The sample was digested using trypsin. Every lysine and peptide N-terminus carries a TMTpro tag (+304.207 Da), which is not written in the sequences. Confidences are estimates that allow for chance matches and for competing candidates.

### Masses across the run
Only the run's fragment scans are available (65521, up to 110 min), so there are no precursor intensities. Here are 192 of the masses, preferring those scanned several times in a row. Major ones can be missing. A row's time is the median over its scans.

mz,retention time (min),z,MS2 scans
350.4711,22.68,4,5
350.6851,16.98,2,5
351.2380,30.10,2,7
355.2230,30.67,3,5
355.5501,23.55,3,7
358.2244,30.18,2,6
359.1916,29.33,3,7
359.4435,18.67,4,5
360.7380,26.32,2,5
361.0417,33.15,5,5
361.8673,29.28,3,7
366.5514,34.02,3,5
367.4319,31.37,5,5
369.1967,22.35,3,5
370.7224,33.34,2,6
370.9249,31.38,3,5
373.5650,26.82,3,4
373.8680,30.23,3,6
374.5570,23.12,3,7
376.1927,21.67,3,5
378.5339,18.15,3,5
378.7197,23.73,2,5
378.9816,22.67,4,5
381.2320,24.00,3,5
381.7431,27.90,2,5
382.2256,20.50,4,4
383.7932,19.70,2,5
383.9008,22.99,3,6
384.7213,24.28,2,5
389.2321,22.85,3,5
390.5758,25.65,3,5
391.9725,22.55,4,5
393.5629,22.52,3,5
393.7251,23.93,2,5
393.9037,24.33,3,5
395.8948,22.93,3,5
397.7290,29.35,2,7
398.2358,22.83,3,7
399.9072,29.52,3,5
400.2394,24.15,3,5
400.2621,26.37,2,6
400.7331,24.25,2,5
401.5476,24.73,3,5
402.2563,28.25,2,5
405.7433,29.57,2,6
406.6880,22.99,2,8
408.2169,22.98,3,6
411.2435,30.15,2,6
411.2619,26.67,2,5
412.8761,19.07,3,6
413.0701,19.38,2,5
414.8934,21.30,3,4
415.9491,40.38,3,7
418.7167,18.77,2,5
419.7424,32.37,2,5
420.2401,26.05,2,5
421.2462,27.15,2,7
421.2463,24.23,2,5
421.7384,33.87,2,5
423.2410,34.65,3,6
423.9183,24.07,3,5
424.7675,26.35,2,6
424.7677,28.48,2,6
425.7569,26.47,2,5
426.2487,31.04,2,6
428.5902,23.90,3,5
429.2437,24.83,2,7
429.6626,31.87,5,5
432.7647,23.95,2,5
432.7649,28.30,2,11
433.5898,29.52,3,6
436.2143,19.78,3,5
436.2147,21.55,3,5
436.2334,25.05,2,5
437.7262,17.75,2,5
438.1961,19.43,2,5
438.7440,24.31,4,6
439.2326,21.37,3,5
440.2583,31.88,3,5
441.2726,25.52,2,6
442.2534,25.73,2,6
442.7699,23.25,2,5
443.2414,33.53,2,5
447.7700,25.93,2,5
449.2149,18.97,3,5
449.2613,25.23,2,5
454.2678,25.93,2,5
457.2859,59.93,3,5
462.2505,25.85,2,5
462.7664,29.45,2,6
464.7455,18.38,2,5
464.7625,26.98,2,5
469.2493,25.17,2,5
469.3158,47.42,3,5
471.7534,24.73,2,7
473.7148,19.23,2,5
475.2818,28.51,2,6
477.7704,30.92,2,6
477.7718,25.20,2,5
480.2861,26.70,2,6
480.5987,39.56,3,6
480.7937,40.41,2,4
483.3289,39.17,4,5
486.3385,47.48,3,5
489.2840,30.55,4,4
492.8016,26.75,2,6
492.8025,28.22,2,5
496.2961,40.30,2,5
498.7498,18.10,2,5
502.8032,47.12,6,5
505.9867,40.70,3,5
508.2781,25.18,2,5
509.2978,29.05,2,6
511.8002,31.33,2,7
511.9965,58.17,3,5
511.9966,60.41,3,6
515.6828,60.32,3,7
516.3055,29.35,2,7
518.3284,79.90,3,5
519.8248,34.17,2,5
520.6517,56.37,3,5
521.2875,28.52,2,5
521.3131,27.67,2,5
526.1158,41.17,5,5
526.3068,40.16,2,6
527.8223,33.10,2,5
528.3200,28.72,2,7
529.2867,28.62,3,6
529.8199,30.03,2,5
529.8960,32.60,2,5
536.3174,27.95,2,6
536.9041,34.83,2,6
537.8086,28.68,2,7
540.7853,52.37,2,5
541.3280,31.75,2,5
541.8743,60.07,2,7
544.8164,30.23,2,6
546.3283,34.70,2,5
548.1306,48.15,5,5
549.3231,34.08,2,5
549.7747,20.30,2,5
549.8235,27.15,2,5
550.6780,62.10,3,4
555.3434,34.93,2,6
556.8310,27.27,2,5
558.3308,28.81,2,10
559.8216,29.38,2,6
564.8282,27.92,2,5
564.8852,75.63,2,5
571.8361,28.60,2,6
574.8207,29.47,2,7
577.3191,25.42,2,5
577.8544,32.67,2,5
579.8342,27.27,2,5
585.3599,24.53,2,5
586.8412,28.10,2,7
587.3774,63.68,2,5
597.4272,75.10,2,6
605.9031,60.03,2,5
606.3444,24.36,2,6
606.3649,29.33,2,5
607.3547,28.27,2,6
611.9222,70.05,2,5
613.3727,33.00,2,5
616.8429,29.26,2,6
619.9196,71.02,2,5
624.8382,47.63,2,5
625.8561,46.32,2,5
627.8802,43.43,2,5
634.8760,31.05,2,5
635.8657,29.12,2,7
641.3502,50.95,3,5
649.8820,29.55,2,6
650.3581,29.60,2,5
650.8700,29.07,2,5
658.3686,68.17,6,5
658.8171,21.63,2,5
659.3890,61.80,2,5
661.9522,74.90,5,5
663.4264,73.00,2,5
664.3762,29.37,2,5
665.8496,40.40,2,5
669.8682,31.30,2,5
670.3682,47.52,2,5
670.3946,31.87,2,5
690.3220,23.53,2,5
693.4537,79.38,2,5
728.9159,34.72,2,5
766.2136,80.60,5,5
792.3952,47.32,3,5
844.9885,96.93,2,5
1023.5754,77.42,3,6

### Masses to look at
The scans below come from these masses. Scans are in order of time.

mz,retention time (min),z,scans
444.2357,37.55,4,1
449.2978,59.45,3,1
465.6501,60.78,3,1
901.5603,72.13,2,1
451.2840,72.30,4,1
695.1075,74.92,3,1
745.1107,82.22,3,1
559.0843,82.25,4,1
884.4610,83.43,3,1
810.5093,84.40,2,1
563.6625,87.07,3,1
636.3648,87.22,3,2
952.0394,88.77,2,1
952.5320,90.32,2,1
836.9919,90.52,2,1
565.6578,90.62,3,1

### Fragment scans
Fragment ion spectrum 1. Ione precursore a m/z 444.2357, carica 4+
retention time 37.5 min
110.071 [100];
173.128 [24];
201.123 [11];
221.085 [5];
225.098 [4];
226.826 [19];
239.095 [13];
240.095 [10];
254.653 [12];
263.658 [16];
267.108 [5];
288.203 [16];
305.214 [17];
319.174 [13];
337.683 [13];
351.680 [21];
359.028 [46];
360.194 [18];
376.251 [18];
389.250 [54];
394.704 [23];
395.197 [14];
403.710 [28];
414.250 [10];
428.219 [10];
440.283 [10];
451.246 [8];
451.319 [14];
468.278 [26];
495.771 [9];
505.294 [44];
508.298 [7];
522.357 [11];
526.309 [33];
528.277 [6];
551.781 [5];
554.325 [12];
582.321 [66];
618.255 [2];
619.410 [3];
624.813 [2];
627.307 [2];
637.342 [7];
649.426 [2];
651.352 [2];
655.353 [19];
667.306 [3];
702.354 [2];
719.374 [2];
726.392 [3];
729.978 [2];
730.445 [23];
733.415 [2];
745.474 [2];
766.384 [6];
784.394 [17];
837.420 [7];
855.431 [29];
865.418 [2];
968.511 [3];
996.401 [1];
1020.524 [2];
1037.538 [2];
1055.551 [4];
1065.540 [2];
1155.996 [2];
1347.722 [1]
Call: YNHSLAEEHTLR
Match probability: 99%
Matched peaks: 110.071: imm. H, 173.128: internal SL-28, 201.123: internal SL, 225.098: internal HS, 254.653: y4-18(2+), 263.658: y4(2+), 267.108: internal EH, 288.203: y2, 305.214: tag ion, 319.174: y5-18(2+), 351.680: b3-17(2+), 360.194: b3(2+), 389.250: y3, 394.704: b4-18(2+), 395.197: b4-17(2+), 403.710: b4(2+), 428.219: y7(2+), 440.283: a1, 451.246: b5-18(2+), 468.278: b1, 495.771: b6(2+), 508.298: y4-18, 526.309: y4, 528.277: y9(2+), 551.781: b7-17(2+), 554.325: a2, 582.321: b2, 624.813: b8(2+), 637.342: y5-18, 655.353: y5, 702.354: b3-17, 719.374: b3, 766.384: y6-18, 784.394: y6, 837.420: y7-18, 855.431: y7, 968.511: y8, 1037.538: y9-18, 1055.551: y9

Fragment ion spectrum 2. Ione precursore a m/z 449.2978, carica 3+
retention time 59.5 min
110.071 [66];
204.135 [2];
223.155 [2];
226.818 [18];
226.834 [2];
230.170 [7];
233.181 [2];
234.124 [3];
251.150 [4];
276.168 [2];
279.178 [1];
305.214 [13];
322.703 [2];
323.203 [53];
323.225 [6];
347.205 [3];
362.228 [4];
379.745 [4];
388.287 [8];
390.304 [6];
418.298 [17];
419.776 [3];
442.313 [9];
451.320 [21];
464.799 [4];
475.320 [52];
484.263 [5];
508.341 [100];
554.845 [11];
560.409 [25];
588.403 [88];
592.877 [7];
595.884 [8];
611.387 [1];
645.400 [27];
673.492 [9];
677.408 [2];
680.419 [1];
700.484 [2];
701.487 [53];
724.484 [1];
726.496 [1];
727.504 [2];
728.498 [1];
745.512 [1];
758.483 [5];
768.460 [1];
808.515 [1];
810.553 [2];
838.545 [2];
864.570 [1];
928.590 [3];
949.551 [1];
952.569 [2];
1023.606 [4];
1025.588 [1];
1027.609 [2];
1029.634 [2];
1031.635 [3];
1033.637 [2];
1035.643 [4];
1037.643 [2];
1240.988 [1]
Call: IGLLHGK
Match probability: 90%
Matched peaks: 110.071: imm. H, 223.155: internal LH-28, 251.150: internal LH, 305.214: tag ion, 323.203: y3(2+), 379.745: y4(2+), 390.304: a1, 418.298: b1, 419.776: b5(2+), 451.320: y1, 464.799: y6(2+), 475.320: b2, 508.341: y2, 560.409: a3, 588.403: b3, 645.400: y3, 673.492: a4, 701.487: b4, 758.483: y4, 810.553: a5, 838.545: b5, 928.590: y6

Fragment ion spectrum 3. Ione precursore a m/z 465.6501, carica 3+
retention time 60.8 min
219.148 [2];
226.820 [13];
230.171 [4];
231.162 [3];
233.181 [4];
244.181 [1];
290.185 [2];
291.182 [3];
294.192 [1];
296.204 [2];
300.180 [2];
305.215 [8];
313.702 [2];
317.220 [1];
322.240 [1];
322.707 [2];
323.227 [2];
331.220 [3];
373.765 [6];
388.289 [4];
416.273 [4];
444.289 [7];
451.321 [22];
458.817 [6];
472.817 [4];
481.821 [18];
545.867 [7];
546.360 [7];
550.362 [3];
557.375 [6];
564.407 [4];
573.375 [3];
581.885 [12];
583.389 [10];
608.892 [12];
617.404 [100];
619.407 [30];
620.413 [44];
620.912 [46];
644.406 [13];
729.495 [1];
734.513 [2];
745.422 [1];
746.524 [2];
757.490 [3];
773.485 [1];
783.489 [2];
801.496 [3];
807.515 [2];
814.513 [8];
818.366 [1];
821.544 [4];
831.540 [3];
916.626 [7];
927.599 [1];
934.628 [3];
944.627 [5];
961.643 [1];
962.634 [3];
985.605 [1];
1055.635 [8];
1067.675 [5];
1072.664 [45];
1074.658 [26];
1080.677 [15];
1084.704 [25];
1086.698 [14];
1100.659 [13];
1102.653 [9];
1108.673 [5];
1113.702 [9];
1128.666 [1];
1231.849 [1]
Call: RISLGLK
Match probability: 75%
Alternatives: something unlisted [25%]
Matched peaks: 231.162: b1(2+), 305.215: tag ion, 322.707: b3-17(2+), 331.220: b3(2+), 416.273: b5(2+), 451.321: y1, 458.817: y6-18(2+), 472.817: b6(2+), 557.375: b2-17, 564.407: y2, 644.406: b3-17, 734.513: y4, 757.490: b4-17, 814.513: b5-17, 821.544: y5, 831.540: b5, 916.626: y6-18, 927.599: b6-17, 934.628: y6, 944.627: b6

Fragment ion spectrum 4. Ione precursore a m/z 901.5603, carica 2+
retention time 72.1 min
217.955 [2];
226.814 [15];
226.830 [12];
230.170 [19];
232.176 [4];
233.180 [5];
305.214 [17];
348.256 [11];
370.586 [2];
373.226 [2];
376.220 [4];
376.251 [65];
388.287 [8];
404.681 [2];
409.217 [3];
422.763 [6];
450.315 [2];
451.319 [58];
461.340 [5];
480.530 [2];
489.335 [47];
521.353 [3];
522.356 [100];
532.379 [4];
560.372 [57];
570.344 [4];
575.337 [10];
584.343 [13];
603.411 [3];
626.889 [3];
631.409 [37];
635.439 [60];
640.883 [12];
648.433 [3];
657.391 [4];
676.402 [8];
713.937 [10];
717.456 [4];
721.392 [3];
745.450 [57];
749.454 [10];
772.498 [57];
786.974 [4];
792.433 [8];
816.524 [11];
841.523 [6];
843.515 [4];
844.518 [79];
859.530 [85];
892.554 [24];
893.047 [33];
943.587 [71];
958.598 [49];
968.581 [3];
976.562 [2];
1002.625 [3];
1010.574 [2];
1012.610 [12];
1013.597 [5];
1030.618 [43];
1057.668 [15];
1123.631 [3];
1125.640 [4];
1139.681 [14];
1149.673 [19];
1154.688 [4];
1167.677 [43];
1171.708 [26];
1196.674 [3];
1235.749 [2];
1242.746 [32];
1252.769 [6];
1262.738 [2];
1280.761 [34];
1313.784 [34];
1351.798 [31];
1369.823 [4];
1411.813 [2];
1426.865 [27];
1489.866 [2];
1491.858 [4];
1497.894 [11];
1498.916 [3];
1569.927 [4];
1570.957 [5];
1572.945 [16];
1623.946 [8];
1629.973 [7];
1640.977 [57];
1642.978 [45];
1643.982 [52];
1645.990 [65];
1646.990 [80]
Call: ALAANVVSHLAK
Match probability: 99%
Matched peaks: 305.214: tag ion, 348.256: a1, 376.251: b1, 409.217: internal SHLA, 451.319: y1, 461.340: a2, 489.335: b2, 522.356: y2, 532.379: a3, 560.372: b3, 575.337: b9-18(2+), 584.343: b9(2+), 603.411: a4, 631.409: b4, 635.439: y3, 640.883: b10(2+), 657.391: y10(2+), 676.402: b11(2+), 713.937: y11(2+), 717.456: a5, 745.450: b5, 772.498: y4, 816.524: a6, 841.523: y5-18, 844.518: b6, 859.530: y5, 892.554: precursor-18(2+), 893.047: precursor-17(2+), 943.587: b7, 958.598: y6, 1002.625: a8, 1012.610: b8-18, 1013.597: b8-17, 1030.618: b8, 1057.668: y7, 1139.681: a9, 1149.673: b9-18, 1154.688: y8-17, 1167.677: b9, 1171.708: y8, 1242.746: y9, 1252.769: a10, 1280.761: b10, 1313.784: y10, 1351.798: b11, 1426.865: y11

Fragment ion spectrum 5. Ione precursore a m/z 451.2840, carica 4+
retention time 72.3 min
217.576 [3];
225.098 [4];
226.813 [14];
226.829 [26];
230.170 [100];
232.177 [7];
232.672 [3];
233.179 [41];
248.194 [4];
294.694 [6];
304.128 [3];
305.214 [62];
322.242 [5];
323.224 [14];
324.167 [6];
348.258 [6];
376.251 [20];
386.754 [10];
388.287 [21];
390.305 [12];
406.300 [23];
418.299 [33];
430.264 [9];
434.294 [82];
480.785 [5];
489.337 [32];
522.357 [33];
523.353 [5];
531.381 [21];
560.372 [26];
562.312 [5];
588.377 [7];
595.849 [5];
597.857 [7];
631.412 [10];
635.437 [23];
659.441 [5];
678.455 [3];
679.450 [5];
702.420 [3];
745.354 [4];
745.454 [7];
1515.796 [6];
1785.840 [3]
Same neutral mass as scan 4, at another charge and at about the same time. The peaks in common include scan 4's b1, b2, b3, b4, b5, y2 and y3.
Call: ALAANVVSHLAK
Match probability: 99%
Matched peaks: 305.214: tag ion, 324.167: internal VSH, 348.258: a1, 376.251: b1, 386.754: y4(2+), 430.264: y5(2+), 434.294: y1-17, 489.337: b2, 522.357: y2, 560.372: b3, 631.412: b4, 635.437: y3, 745.454: b5

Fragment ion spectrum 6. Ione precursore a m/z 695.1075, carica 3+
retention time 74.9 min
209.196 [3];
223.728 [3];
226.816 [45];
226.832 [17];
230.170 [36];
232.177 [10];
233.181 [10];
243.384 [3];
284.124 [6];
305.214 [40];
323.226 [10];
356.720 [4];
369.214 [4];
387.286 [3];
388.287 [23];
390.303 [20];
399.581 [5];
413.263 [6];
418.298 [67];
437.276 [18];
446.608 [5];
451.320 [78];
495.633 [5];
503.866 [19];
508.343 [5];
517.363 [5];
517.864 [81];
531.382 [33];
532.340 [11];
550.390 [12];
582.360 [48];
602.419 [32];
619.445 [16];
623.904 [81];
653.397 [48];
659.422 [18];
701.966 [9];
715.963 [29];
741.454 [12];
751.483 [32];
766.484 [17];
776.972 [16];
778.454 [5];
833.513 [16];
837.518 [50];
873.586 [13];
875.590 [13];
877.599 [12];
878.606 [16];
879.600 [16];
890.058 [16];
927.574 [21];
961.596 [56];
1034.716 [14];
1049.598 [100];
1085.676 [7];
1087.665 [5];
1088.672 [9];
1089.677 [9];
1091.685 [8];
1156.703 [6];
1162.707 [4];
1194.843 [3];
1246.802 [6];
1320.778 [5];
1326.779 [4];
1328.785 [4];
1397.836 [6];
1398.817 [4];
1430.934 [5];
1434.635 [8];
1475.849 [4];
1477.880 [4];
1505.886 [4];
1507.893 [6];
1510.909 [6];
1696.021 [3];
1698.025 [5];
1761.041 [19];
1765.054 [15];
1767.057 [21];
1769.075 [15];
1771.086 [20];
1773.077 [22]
Call: LLAKPDALAMK
Match probability: 99%
Matched peaks: 284.124: internal PDA, 305.214: tag ion, 390.303: a1, 418.298: b1, 451.320: y1, 517.864: b4(2+), 531.382: b2, 582.360: y2, 602.419: b3, 623.904: b6(2+), 653.397: y3, 659.422: b7(2+), 715.963: b8(2+), 741.454: y8(2+), 751.483: b9(2+), 766.484: y4, 776.972: y9(2+), 833.513: y10(2+), 837.518: y5, 1034.716: b4, 1049.598: y7, 1246.802: b6, 1430.934: b8

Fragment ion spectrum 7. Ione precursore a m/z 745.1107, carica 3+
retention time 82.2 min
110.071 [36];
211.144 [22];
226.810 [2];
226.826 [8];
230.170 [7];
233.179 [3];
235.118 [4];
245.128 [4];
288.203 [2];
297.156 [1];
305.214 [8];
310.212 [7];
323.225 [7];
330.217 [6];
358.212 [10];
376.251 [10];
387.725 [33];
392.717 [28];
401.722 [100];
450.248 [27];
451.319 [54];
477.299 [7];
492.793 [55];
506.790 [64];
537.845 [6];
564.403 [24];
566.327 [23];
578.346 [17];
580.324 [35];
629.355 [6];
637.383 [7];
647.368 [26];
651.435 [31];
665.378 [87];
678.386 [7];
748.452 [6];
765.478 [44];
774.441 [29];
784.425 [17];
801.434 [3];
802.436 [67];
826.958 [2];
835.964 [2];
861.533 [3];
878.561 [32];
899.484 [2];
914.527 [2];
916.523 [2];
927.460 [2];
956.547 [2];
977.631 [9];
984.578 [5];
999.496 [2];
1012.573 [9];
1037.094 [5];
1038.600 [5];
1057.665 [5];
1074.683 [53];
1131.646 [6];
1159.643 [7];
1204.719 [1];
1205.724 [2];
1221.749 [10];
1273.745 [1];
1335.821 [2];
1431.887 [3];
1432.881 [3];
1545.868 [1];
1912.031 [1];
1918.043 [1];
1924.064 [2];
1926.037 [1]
Call: ATTSHPLFPVLNSLK
Match probability: 99%
Matched peaks: 110.071: imm. H, 211.144: internal PL, 235.118: internal HP, 245.128: internal FP, 305.214: tag ion, 310.212: internal PVL, 358.212: internal PLF, 376.251: b1, 392.717: b5-18(2+), 401.722: b5(2+), 450.248: b6(2+), 451.319: y1, 477.299: b2, 506.790: b7(2+), 537.845: y7(2+), 564.403: y2, 578.346: b3, 580.324: b8(2+), 637.383: a4, 647.368: b4-18, 651.435: y3, 665.378: b4, 678.386: b10(2+), 748.452: y4-17, 765.478: y4, 774.441: a5, 784.425: b5-18, 802.436: b5, 826.958: b13-17(2+), 861.533: y5-17, 878.561: y5, 899.484: b6, 977.631: y6, 984.578: a7, 1012.573: b7, 1057.665: y7-17, 1074.683: y7, 1131.646: a8, 1159.643: b8, 1204.719: y8-17, 1205.724: y8-17 M+1, 1221.749: y8, 1431.887: y10, 1432.881: y10 M+1

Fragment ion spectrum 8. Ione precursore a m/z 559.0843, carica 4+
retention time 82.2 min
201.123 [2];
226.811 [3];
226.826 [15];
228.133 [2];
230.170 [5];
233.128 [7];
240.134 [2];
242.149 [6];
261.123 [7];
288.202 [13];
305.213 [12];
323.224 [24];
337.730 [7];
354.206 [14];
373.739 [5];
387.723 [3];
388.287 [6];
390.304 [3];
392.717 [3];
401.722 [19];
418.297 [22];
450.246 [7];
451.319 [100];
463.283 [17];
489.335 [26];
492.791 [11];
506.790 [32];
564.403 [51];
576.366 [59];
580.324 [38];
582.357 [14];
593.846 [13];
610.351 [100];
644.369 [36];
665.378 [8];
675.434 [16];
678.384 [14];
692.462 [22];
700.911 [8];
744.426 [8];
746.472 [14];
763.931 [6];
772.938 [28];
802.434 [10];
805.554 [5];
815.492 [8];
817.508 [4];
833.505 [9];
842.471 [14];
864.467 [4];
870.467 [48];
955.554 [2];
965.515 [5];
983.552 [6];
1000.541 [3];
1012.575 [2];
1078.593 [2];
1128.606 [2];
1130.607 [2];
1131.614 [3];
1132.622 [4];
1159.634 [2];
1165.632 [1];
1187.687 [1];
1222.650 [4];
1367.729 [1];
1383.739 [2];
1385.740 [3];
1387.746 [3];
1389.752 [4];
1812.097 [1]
The same neutral mass as scan 7, in a different charge state and at about the same time. Shared peaks include that scan's b6(2+), b7, b7(2+), b8, b8(2+), b10(2+), y1 and y2.
Call: ATTSHPLFPVLNSLK
Match probability: 99%
Matched peaks: 305.213: tag ion, 392.717: b5-18(2+), 401.722: b5(2+), 450.246: b6(2+), 451.319: y1, 506.790: b7(2+), 564.403: y2, 580.324: b8(2+), 665.378: b4, 678.384: b10(2+), 802.434: b5, 1012.575: b7, 1159.634: b8

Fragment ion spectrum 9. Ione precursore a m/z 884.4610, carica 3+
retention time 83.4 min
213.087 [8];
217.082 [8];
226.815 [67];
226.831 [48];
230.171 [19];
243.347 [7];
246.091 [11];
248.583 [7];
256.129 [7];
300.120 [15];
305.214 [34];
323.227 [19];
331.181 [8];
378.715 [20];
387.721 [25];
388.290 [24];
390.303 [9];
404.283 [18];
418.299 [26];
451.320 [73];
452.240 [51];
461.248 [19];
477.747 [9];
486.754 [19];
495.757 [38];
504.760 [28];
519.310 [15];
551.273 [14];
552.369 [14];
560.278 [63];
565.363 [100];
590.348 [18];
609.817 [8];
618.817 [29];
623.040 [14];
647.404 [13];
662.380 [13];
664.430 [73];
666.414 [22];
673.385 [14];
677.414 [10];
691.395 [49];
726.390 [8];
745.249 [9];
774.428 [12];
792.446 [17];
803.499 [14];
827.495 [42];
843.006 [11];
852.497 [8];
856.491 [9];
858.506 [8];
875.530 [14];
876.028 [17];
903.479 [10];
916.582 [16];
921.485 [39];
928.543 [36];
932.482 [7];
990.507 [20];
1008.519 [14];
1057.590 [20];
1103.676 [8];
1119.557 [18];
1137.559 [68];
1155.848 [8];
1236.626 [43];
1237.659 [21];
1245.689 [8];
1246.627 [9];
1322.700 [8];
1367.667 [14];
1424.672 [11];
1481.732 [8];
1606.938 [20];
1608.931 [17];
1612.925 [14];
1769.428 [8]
Call: VDATTESEVMGGLETYVNK
Match probability: 99%
Matched peaks: 217.082: internal ES, 246.091: internal MGG, 305.214: tag ion, 404.283: b1, 451.320: y1, 519.310: b2, 565.363: y2, 590.348: b3, 647.404: y3-17, 664.430: y3, 673.385: b4-18, 691.395: b4, 774.428: b5-18, 792.446: b5, 827.495: y4, 903.479: b6-18, 921.485: b6, 928.543: y5, 990.507: b7-18, 1008.519: b7, 1057.590: y6, 1119.557: b8-18, 1137.559: b8, 1236.626: b9, 1367.667: b10

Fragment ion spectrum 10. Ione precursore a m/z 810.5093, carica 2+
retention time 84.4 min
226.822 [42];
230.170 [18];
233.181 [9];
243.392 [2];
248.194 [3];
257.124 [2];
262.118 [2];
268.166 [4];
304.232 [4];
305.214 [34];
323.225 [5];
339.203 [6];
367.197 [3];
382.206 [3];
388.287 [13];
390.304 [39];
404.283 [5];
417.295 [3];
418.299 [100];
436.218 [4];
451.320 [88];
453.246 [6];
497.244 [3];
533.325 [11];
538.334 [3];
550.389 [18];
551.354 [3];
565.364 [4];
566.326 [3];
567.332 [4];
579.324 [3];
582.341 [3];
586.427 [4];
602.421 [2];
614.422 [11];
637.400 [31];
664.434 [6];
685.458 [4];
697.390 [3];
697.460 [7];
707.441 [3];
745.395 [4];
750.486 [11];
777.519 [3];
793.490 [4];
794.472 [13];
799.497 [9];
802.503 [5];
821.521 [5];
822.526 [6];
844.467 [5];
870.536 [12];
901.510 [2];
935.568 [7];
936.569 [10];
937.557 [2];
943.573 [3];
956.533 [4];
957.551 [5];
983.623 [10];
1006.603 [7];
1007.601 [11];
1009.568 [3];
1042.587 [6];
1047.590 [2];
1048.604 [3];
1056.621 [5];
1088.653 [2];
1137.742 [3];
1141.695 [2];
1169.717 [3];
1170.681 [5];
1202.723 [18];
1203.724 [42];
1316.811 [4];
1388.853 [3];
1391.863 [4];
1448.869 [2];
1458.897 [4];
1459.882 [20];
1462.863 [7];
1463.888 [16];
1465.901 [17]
Call: LPVANALWK
Match probability: 99%
Matched peaks: 257.124: internal ANA, 268.166: internal PVA, 305.214: tag ion, 382.206: internal PVAN, 390.304: a1, 418.299: b1, 451.320: y1, 453.246: internal PVANA, 586.427: a3, 614.422: b3, 637.400: y2, 685.458: b4, 750.486: y3, 799.497: b5, 821.521: y4, 870.536: b6, 935.568: y5, 983.623: b7, 1006.603: y6, 1088.653: y7-17, 1202.723: y8

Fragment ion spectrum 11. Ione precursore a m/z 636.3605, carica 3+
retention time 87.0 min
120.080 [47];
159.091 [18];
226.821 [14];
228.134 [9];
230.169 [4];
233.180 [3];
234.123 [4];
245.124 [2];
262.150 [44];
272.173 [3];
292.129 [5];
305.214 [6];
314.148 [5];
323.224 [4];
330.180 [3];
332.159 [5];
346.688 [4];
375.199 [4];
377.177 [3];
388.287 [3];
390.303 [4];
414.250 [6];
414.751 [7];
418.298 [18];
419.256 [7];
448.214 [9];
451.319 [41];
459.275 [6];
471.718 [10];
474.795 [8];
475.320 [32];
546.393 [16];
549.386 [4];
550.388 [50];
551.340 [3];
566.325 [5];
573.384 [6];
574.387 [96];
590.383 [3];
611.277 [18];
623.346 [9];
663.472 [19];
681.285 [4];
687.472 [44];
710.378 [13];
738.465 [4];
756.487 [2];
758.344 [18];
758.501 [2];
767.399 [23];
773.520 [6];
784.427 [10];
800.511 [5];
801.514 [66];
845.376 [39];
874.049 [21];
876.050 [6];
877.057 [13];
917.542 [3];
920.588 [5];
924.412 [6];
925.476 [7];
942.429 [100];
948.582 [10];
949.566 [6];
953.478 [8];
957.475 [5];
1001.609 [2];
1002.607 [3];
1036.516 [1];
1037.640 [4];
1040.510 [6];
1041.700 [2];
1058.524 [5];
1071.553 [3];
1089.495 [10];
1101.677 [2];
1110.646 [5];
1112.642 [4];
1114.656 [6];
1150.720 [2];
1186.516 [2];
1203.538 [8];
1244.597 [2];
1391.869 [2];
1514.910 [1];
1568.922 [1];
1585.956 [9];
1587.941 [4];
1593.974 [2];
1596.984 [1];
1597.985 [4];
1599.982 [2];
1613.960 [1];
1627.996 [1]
Call: NFGSGW[+3.9949]TWLVK
Match probability: 80%
Alternatives: NFGSGWTW[+3.9949]LVK [5%]
These differ only in where the modification sits.
Matched peaks (top candidate): 120.080: imm. F, 159.091: imm. W, 292.129: internal FGS, 305.214: tag ion, 419.256: b1, 451.319: y1, 550.388: y2, 566.325: b2, 623.346: b3, 663.472: y3, 710.378: b4, 767.399: b5, 957.475: b6, 1040.510: b7-18, 1058.524: b7, 1244.597: b8

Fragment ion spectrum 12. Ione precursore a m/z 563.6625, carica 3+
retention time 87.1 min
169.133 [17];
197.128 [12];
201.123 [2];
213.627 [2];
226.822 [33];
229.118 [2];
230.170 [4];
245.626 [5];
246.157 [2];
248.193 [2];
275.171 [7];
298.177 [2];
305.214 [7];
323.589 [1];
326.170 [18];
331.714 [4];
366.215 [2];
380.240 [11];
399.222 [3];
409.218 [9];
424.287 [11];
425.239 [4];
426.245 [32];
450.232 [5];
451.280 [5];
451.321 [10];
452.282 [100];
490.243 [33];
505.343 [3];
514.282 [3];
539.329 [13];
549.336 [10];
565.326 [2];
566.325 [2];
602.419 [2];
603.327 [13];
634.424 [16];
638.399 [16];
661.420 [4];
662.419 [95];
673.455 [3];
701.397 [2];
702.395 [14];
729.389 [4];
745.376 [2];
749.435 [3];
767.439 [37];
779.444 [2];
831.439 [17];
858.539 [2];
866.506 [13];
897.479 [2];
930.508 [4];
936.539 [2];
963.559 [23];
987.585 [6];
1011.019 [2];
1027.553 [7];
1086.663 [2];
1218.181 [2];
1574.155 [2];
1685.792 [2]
Call: FPLPVEVIPM[+15.9949]AR
Match probability: 99%
Matched peaks: 169.133: internal PV-28, 197.128: internal PV, 201.123: internal VE-28, 213.627: y4-64(2+), 229.118: internal VE, 245.626: y4(2+), 246.157: y2, 305.214: tag ion, 326.170: internal PVE, 424.287: a1, 425.239: internal PVEV, 426.245: y4-64, 452.282: b1, 490.243: y4, 514.282: y9(2+), 539.329: y5-64, 549.336: b2, 603.327: y5, 634.424: a3, 638.399: y6-64, 662.419: b3, 702.395: y6, 767.439: y7-64, 831.439: y7, 858.539: b5, 866.506: y8-64, 930.508: y8, 963.559: y9-64, 987.585: b6, 1027.553: y9

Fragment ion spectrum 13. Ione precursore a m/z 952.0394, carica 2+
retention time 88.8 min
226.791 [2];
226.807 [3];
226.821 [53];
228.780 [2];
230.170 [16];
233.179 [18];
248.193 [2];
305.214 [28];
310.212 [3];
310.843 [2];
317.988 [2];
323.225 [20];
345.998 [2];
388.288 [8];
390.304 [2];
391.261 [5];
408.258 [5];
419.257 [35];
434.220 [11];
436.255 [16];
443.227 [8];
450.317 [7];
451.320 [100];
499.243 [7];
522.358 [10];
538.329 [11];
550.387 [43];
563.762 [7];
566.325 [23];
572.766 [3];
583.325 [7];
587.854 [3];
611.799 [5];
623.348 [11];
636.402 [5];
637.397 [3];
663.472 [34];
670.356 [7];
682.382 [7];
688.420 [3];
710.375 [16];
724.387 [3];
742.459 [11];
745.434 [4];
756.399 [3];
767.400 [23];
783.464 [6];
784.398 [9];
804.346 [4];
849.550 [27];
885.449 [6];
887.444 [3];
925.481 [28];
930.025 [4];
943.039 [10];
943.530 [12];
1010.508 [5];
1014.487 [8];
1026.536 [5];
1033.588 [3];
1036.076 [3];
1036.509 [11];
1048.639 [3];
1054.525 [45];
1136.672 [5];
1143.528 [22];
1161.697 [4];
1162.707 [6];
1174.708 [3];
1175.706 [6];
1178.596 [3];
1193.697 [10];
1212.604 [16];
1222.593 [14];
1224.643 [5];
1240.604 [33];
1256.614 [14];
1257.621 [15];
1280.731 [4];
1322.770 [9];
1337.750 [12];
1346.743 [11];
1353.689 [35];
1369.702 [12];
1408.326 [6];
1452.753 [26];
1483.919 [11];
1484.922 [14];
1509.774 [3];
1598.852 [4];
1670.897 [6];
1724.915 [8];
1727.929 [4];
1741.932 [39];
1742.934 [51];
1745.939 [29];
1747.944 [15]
Call: NFGSGWTWLVK
Match probability: 99%
Matched peaks: 305.214: tag ion, 391.261: a1, 419.257: b1, 451.320: y1, 538.329: a2, 550.387: y2, 566.325: b2, 623.348: b3, 663.472: y3, 682.382: a4, 710.375: b4, 767.400: b5, 849.550: y4, 943.039: precursor-18(2+), 943.530: precursor-17(2+), 1026.536: a7, 1036.509: b7-18, 1054.525: b7, 1136.672: y6, 1193.697: y7, 1212.604: a8, 1222.593: b8-18, 1240.604: b8, 1280.731: y8, 1337.750: y9, 1353.689: b9, 1452.753: b10

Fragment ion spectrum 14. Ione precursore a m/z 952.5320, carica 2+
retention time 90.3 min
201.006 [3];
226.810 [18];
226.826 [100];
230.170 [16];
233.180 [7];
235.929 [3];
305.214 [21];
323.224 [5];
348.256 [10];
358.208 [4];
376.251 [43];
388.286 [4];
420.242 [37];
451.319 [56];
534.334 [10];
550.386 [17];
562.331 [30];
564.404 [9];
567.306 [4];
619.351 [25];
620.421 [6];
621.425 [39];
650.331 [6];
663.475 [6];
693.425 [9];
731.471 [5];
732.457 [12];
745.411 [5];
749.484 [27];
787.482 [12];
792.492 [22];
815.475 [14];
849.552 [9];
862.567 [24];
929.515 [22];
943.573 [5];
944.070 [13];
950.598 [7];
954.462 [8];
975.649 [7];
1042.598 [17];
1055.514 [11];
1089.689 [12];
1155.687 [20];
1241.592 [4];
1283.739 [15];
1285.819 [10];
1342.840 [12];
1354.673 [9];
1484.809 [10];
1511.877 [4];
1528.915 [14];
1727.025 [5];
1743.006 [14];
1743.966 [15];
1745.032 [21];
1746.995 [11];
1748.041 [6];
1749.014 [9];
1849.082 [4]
Compared with scan 13, the neutral mass is about 0.99 Da heavier. The peaks in common include that scan's y1, y2, y3 and y4. Shifted by that mass: that scan's b1 to 420.242, b2 to 567.306, b7 to 1055.514, b8 to 1241.592, b9 to 1354.673.
Call: N[+0.9840]FGSGWTWLVK
Match probability: 99%
Matched peaks: 305.214: tag ion, 420.242: b1, 451.319: y1, 550.386: y2, 567.306: b2, 663.475: y3, 849.552: y4, 950.598: y5, 954.462: b6, 1055.514: b7, 1241.592: b8, 1354.673: b9, 1484.809: y10

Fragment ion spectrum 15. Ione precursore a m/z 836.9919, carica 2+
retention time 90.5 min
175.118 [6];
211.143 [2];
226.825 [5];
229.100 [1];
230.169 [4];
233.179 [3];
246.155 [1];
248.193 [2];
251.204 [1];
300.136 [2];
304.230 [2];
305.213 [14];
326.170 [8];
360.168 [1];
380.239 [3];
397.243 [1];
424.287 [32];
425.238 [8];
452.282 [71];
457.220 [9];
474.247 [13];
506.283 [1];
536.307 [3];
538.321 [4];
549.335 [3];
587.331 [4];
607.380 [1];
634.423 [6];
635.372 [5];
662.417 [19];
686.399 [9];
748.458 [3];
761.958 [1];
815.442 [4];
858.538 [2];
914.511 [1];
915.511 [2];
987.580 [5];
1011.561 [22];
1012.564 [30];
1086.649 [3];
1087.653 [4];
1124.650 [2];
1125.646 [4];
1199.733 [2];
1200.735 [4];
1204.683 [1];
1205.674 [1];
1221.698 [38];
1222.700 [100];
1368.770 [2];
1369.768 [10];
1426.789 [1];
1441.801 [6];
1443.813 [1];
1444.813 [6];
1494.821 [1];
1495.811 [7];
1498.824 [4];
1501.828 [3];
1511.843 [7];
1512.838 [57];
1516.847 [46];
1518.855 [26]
Compared with scan 12, the neutral mass is about 16.00 Da lighter. Recurring here: scan 12's b1, b2, b3, b5, b6 and y2. Shifted by that mass: that scan's y4 to 474.247, y5 to 587.331, y6 to 686.399, y7 to 815.442, y8 to 914.511.
Call: FPLPVEVIPMAR
Match probability: 99%
Matched peaks: 175.118: y1, 246.155: y2, 300.136: internal PMA, 305.213: tag ion, 326.170: internal PVE, 360.168: y3-17, 424.287: a1, 425.238: internal PVEV, 452.282: b1, 457.220: y4-17, 474.247: y4, 506.283: y9(2+), 536.307: internal PLPVE, 538.321: internal PVEVI, 549.335: b2, 587.331: y5, 634.423: a3, 635.372: internal PLPVEV, 662.417: b3, 686.399: y6, 815.442: y7, 858.538: b5, 914.511: y8, 987.580: b6, 1011.561: y9, 1086.649: b7, 1124.650: y10, 1199.733: b8, 1221.698: y11

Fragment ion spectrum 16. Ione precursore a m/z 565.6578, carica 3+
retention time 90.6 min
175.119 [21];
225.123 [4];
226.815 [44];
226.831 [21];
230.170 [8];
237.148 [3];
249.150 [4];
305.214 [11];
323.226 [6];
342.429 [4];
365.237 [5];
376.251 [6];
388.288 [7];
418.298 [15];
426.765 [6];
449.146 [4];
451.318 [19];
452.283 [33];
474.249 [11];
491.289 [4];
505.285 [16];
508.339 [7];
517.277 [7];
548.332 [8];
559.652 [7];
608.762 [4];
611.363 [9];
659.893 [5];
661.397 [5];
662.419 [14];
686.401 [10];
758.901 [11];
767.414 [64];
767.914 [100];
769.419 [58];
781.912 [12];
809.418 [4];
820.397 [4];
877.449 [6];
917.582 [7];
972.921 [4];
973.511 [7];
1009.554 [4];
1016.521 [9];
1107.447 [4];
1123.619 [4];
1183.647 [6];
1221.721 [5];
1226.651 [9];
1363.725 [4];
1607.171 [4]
Call: FPLPVEVIPMAR with a sodium ion in place of a proton (+21.982 Da) (unlocalised)
Match probability: 40%
Alternatives: something unlisted [60%]
Matched peaks: 175.119: y1, 305.214: tag ion, 452.283: b1, 474.249: y4, 517.277: y9(2+), 559.652: precursor-18(3+), 662.419: b3, 686.401: y6, 820.397: y7-17, 1016.521: y9-17, 1221.721: b8, 1226.651: y11-17

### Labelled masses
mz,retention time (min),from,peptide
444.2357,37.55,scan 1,YNHSLAEEHTLR
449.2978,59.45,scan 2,IGLLHGK
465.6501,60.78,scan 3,RISLGLK (uncertain)
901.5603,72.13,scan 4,ALAANVVSHLAK
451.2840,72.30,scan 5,ALAANVVSHLAK
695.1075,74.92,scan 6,LLAKPDALAMK
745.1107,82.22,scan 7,ATTSHPLFPVLNSLK
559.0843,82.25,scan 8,ATTSHPLFPVLNSLK
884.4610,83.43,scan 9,VDATTESEVMGGLETYVNK
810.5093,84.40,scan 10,LPVANALWK
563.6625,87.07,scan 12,FPLPVEVIPM[+15.9949]AR
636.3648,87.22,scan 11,NFGSGW[+3.9949]TWLVK (site uncertain)
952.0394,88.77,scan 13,NFGSGWTWLVK
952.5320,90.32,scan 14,N[+0.9840]FGSGWTWLVK
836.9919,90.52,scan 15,FPLPVEVIPMAR
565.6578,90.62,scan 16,"FPLPVEVIPMAR and a sodium ion in place of a proton (+21.982 Da), position not fixed by the fragments (only a guess)"